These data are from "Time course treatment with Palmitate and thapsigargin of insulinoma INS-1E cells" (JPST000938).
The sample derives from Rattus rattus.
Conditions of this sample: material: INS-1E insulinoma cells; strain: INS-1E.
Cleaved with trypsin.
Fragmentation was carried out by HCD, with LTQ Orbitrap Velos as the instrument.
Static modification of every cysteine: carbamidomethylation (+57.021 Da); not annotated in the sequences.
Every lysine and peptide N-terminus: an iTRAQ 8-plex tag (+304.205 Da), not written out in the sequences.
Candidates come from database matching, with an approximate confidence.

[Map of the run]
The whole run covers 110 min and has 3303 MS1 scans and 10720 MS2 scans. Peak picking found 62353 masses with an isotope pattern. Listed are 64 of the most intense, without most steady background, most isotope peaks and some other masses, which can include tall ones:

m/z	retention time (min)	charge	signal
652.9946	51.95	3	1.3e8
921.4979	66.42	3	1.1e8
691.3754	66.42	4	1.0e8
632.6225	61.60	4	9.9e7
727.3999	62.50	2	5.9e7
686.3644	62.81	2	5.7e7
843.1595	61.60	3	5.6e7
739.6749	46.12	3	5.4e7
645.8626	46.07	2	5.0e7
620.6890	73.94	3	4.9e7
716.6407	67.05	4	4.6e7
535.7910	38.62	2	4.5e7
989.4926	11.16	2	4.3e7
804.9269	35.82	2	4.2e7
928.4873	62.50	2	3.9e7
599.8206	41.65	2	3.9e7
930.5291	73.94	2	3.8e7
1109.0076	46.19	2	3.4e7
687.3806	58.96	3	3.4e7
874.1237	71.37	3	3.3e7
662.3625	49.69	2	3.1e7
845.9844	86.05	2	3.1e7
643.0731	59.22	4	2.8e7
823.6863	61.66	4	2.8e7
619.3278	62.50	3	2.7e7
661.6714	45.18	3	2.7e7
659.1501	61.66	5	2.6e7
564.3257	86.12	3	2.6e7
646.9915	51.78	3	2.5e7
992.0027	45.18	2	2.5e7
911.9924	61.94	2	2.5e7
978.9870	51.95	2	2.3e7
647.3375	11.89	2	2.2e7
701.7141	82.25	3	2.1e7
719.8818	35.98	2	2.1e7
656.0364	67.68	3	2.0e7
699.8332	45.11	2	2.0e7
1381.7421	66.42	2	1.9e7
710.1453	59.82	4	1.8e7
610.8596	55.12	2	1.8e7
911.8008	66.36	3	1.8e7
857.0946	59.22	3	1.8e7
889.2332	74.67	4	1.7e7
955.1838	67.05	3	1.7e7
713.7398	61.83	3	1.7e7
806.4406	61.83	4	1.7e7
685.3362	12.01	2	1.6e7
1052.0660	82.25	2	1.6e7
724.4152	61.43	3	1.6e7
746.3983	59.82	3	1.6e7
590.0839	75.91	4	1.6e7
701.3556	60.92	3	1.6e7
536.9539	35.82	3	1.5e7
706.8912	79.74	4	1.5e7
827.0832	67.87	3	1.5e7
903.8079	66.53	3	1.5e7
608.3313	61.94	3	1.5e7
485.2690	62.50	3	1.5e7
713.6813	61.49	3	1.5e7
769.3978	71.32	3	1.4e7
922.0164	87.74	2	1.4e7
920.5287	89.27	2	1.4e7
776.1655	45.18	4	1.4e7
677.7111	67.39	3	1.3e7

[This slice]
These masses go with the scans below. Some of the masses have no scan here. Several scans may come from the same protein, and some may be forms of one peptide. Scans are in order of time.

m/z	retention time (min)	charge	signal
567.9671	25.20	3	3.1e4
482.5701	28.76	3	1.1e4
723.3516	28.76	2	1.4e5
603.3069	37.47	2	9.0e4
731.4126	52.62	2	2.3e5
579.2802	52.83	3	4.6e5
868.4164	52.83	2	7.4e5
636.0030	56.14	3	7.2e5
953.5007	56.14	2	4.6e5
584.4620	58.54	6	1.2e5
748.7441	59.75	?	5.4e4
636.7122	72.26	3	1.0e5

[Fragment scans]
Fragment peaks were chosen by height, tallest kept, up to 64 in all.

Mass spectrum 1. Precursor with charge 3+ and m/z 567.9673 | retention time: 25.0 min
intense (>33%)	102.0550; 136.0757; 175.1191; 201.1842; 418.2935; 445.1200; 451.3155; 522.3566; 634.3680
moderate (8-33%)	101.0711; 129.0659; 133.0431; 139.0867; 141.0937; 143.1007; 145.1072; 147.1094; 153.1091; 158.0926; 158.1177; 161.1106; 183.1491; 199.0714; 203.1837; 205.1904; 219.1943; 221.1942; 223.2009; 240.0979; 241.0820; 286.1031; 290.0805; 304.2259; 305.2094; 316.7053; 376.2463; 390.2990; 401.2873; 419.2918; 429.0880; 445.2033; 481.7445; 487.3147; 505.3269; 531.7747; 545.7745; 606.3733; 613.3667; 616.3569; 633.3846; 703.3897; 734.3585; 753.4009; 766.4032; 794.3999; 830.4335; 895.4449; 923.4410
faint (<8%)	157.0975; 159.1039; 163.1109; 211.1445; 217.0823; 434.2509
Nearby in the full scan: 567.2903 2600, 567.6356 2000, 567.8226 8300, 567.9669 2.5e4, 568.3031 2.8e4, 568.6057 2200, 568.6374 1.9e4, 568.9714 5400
Interpreted peaks: no assignments
Sequence: no confident match

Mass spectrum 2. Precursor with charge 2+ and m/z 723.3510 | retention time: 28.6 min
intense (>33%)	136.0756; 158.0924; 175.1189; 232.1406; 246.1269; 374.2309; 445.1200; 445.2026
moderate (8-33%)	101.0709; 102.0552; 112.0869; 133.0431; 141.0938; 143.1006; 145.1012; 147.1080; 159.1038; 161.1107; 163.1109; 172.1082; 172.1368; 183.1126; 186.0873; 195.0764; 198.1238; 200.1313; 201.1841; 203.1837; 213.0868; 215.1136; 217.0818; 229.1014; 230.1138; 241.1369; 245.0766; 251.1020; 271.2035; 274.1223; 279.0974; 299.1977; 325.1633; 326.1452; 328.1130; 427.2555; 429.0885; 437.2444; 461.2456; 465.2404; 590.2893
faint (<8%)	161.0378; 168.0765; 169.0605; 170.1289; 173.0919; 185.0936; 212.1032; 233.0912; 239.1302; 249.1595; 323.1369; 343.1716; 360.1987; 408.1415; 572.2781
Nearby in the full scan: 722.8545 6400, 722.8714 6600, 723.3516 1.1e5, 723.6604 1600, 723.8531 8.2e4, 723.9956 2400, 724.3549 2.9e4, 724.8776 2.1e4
Interpreted peaks:
- 101.0709: imm(Q)
- 102.0552: imm(E)
- 112.0869: imm(R-NH3)
- 133.0431: imm(C(cam))
- 136.0756: imm(Y)
- 158.0924: y1-NH3
- 175.1189: y1
- 215.1136: y2-NH3
- 232.1406: y2
- 343.1716: y3-NH3
- 360.1987: y3
- 408.1415: int. YDE
- 437.2444: a1
- 461.2456: y4
- 465.2404: b1
- 572.2781: y5-H2O
- 590.2893: y5
Sequence: CIYDETQGR, 99%
From: Structural maintenance of chromosomes flexible hinge domain containing 1 (Smchd1, A0A8I6GAU4, Rattus norvegicus)

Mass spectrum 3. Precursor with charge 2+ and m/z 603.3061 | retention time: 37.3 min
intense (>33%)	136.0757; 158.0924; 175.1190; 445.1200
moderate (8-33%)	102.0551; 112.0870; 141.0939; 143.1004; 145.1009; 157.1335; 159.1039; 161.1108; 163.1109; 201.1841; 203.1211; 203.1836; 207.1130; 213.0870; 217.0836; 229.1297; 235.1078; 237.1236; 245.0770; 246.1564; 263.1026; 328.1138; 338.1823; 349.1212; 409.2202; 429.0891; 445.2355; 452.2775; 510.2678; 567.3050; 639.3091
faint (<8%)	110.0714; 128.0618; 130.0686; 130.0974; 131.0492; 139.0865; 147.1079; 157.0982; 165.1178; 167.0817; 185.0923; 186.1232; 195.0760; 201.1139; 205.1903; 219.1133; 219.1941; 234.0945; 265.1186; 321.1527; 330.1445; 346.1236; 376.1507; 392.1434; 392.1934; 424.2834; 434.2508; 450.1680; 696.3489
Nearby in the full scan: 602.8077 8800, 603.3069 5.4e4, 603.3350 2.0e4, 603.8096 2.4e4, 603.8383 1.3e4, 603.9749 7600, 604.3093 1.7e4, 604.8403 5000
Interpreted peaks:
- 102.0551: imm(E)
- 112.0870: imm(R-NH3)
- 136.0757: imm(Y)
- 158.0924: y1-NH3
- 175.1190: y1
- 229.1297: y2-NH3
- 246.1564: y2
- 328.1138: int. DET-H2O
- 346.1236: int. DET
- 392.1934: y3-NH3
- 409.2202: y3
- 424.2834: a1
- 452.2775: b1
- 510.2678: y4
- 567.3050: b2
- 639.3091: y5
- 696.3489: b3
Sequence: FDETYAR, 99%
From: Ectonucleoside triphosphate diphosphohydrolase 3 (Entpd3, A0A0G2K5S7, Rattus norvegicus)

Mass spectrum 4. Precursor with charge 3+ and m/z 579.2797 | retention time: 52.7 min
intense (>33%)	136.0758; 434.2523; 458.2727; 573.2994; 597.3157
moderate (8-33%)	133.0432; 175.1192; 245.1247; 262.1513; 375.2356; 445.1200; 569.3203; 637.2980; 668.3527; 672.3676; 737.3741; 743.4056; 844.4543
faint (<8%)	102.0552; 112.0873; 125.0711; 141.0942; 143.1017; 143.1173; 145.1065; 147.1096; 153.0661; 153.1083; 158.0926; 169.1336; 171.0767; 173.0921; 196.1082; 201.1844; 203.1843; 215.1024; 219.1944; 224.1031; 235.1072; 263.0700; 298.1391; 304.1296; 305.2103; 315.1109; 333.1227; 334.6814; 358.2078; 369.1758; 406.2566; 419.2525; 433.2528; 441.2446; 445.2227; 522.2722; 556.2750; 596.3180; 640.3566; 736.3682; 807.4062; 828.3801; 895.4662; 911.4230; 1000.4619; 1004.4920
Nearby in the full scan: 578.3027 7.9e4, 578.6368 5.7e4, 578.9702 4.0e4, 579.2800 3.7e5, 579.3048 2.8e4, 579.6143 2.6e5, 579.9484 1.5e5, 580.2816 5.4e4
Interpreted peaks:
- 102.0552: imm(E)
- 112.0873: imm(R-NH3)
- 133.0432: imm(C(cam))
- 136.0758: imm(Y)
- 158.0926: y1-NH3
- 173.0921: int. TA
- 175.1192: y1
- 215.1024: int. VD
- 235.1072: int. YA
- 245.1247: y2-NH3
- 262.1513: y2
- 263.0700: int. DM(+15.99)
- 305.2103: intact tag
- 315.1109: int. ACT-H2O
- 333.1227: int. ACT
- 358.2078: y3-NH3
- 375.2356: y3
- 406.2566: a1
- 434.2523: b1
- 458.2727: y4-CH4SO
- 522.2722: y4
- 569.3203: a2
- 573.2994: y5-CH4SO
- 597.3157: b2
- 637.2980: y5
- 640.3566: a3
- 668.3527: b3
- 672.3676: y6-CH4SO
- 736.3682: y6
- 743.4056: y7-CH4SO
- 807.4062: y7
- 828.3801: b4
- 844.4543: y8-CH4SO
- 911.4230: b5-H2O
- 1000.4619: b6
- 1004.4920: y9-CH4SO
Sequence: EYACTAVDM(+15.99)ISR, 99%
From: Glycerol-3-phosphate dehydrogenase, mitochondrial (Gpd2, P35571, Rattus norvegicus)

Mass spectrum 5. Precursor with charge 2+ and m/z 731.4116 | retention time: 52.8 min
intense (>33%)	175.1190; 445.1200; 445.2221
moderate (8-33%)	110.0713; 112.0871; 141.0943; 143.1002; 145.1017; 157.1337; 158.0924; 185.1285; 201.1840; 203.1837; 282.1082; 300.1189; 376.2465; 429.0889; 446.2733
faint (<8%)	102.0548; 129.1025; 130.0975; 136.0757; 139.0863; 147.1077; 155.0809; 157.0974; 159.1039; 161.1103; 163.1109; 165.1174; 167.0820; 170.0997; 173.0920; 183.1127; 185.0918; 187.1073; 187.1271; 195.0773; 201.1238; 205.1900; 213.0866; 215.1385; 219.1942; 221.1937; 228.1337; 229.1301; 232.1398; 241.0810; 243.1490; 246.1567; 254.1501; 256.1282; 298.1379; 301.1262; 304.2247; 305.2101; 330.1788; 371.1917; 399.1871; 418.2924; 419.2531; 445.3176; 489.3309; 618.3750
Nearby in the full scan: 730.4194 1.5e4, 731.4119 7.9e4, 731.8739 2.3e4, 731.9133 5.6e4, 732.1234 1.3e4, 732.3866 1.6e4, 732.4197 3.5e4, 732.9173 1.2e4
Interpreted peaks:
- 102.0548: imm(E)
- 112.0871: imm(R-NH3)
- 158.0924: y1-NH3
- 175.1190: y1
- 229.1301: y2-NH3
- 246.1567: y2
- 305.2101: intact tag
- 330.1788: y3-NH3
- 376.2465: b1
- 446.2733: y4
- 489.3309: b2
- 618.3750: b3
Sequence: ALEVPSDVTAR, 99%
From: Growth factor receptor-bound protein 14 (Grb14, O88900, Rattus norvegicus)

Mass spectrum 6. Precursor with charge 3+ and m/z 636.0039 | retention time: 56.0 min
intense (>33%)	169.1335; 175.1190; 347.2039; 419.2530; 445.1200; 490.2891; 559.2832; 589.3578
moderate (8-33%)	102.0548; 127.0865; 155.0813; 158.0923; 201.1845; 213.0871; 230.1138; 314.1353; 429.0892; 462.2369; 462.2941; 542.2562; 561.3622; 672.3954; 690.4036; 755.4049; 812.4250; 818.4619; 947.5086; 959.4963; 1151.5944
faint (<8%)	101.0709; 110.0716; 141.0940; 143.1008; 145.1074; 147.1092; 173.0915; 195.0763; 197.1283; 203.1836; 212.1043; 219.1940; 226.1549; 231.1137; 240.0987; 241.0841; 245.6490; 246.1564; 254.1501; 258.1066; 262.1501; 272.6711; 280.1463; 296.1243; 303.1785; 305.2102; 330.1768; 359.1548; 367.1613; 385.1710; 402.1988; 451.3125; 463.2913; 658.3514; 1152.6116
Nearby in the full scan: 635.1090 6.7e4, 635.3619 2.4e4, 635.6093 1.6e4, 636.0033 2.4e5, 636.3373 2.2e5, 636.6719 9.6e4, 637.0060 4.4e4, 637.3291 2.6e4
Interpreted peaks:
- 101.0709: imm(Q)
- 102.0548: imm(E)
- 127.0865: int. GP-CO
- 155.0813: int. GP
- 158.0923: y1-NH3
- 169.1335: int. PV-CO
- 173.0915: int. TA
- 175.1190: y1
- 197.1283: int. PV
- 212.1043: int. TQ-H2O
- 213.0871: int. PD
- 230.1138: int. TQ
- 231.1137: int. TQ isotope
- 240.0987: int. QE-H2O
- 246.1564: y2
- 254.1501: int. GPV
- 258.1066: int. QE
- 280.1463: y5++
- 296.1243: int. PDT-H2O
- 305.2102: intact tag
- 314.1353: int. PDT
- 330.1768: y3-NH3
- 347.2039: y3
- 359.1548: int. TQE
- 385.1710: int. PDTA
- 419.2530: b1
- 462.2369: y4
- 462.2941: a2
- 463.2913: a2 isotope
- 490.2891: b2
- 542.2562: y5-NH3
- 559.2832: y5
- 561.3622: a3
- 589.3578: b3
- 658.3514: y6
- 672.3954: b4-H2O
- 690.4036: b4
- 755.4049: y7
- 812.4250: y8
- 818.4619: b5
- 947.5086: b6
- 959.4963: y9
- 1151.5944: b8
- 1152.6116: b8 isotope
Sequence: NAVTQEFGPVPDTAR, 99%
From: Aconitate hydratase, mitochondrial (Aco2, Q9ER34, Rattus norvegicus)

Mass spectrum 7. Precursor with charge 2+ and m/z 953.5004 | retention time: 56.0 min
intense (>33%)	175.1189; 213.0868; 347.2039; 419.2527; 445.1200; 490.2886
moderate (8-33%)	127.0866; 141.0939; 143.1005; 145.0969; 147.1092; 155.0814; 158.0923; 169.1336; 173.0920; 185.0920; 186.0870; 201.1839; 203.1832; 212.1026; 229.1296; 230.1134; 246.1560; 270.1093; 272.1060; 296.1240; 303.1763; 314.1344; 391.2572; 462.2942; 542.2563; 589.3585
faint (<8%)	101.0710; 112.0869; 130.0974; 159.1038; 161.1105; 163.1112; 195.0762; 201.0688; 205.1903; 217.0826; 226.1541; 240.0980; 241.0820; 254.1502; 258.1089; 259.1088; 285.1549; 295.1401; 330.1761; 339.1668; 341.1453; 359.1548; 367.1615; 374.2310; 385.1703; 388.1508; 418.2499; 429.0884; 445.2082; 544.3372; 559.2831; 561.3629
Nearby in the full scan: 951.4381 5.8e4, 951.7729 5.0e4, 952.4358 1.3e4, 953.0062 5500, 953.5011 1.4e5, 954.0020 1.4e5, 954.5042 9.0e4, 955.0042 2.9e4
The same neutral mass as scan 6, at another charge and at about the same time. Shared peaks include that scan's b1, b2, b3, y1, y2, y3 and y5.
Interpreted peaks:
- 101.0710: imm(Q)
- 112.0869: imm(R-NH3)
- 127.0866: int. GP-CO
- 145.0969: int. TA-CO
- 155.0814: int. GP
- 158.0923: y1-NH3
- 173.0920: int. TA
- 175.1189: y1
- 185.0920: int. PD-CO
- 212.1026: int. TQ-H2O
- 213.0868: int. PD
- 217.0826: int. DT
- 229.1296: y2-NH3
- 230.1134: int. TQ
- 240.0980: int. QE-H2O
- 246.1560: y2
- 254.1502: int. GPV
- 258.1089: int. QE
- 296.1240: int. PDT-H2O
- 314.1344: int. PDT
- 330.1761: y3-NH3
- 341.1453: int. TQE-H2O
- 347.2039: y3
- 359.1548: int. TQE
- 385.1703: int. PDTA
- 391.2572: a1
- 419.2527: b1
- 445.2082: y4-NH3
- 462.2942: a2
- 490.2886: b2
- 542.2563: y5-NH3
- 559.2831: y5
- 561.3629: a3
- 589.3585: b3
Sequence: NAVTQEFGPVPDTAR, 99%
From: Aconitate hydratase, mitochondrial (Aco2, Q9ER34, Rattus norvegicus)

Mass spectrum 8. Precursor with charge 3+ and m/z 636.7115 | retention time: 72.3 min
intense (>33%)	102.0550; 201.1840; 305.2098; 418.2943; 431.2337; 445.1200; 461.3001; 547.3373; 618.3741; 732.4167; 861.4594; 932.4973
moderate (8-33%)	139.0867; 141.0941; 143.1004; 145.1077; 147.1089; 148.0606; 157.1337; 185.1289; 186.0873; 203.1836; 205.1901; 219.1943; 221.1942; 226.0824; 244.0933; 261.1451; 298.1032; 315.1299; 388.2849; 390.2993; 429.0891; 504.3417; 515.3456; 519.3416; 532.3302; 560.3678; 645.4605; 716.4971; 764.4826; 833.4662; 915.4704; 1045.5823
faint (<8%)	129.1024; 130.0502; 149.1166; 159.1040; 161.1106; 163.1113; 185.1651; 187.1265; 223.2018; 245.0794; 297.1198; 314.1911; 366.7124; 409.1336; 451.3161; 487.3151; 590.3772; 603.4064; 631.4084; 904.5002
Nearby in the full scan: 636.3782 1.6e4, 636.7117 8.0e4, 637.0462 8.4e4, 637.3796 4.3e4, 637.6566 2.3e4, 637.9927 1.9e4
Interpreted peaks:
- 102.0550: imm(E)
- 130.0502: y1-H2O
- 148.0606: y1
- 157.1337: int. AL-CO
- 185.1289: int. AL
- 186.0873: int. AN
- 226.0824: int. NE-H2O
- 244.0933: int. NE
- 261.1451: y2
- 297.1198: int. EAN-H2O
- 305.2098: intact tag
- 315.1299: int. EAN
- 390.2993: a1
- 418.2943: b1
- 504.3417: int. KA
- 519.3416: a2
- 547.3373: b2
- 590.3772: a3
- 603.4064: int. VKA
- 618.3741: b3
- 645.4605: int. LVK
- 716.4971: int. ALVK
- 732.4167: b4
- 764.4826: y4
- 833.4662: a5
- 861.4594: b5
- 904.5002: a6
- 915.4704: b6-NH3
- 932.4973: b6
- 1045.5823: b7
Sequence: IEANEALVKALE, 99%
From: ATP synthase F(1) complex subunit delta, mitochondrial (Atp5f1d, P35434, Rattus norvegicus)

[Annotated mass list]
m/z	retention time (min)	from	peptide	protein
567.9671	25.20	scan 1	unknown	-
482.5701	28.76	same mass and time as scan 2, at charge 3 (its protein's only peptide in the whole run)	CIYDETQGR	Smchd1 (rests on one peptide)
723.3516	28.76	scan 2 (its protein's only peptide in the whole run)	CIYDETQGR	Smchd1 (rests on one peptide)
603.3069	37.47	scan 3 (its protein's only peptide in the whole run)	FDETYAR	Entpd3 (rests on one peptide)
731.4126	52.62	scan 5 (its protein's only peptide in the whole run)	ALEVPSDVTAR	Grb14 (rests on one peptide)
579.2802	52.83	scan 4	EYACTAVDM(+15.99)ISR	Gpd2
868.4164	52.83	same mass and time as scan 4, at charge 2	EYACTAVDM(+15.99)ISR	Gpd2
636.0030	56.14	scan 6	NAVTQEFGPVPDTAR	Aco2
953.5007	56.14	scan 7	NAVTQEFGPVPDTAR	Aco2
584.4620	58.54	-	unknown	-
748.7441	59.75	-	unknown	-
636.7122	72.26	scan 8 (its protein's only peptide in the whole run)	IEANEALVKALE	Atp5f1d (rests on one peptide)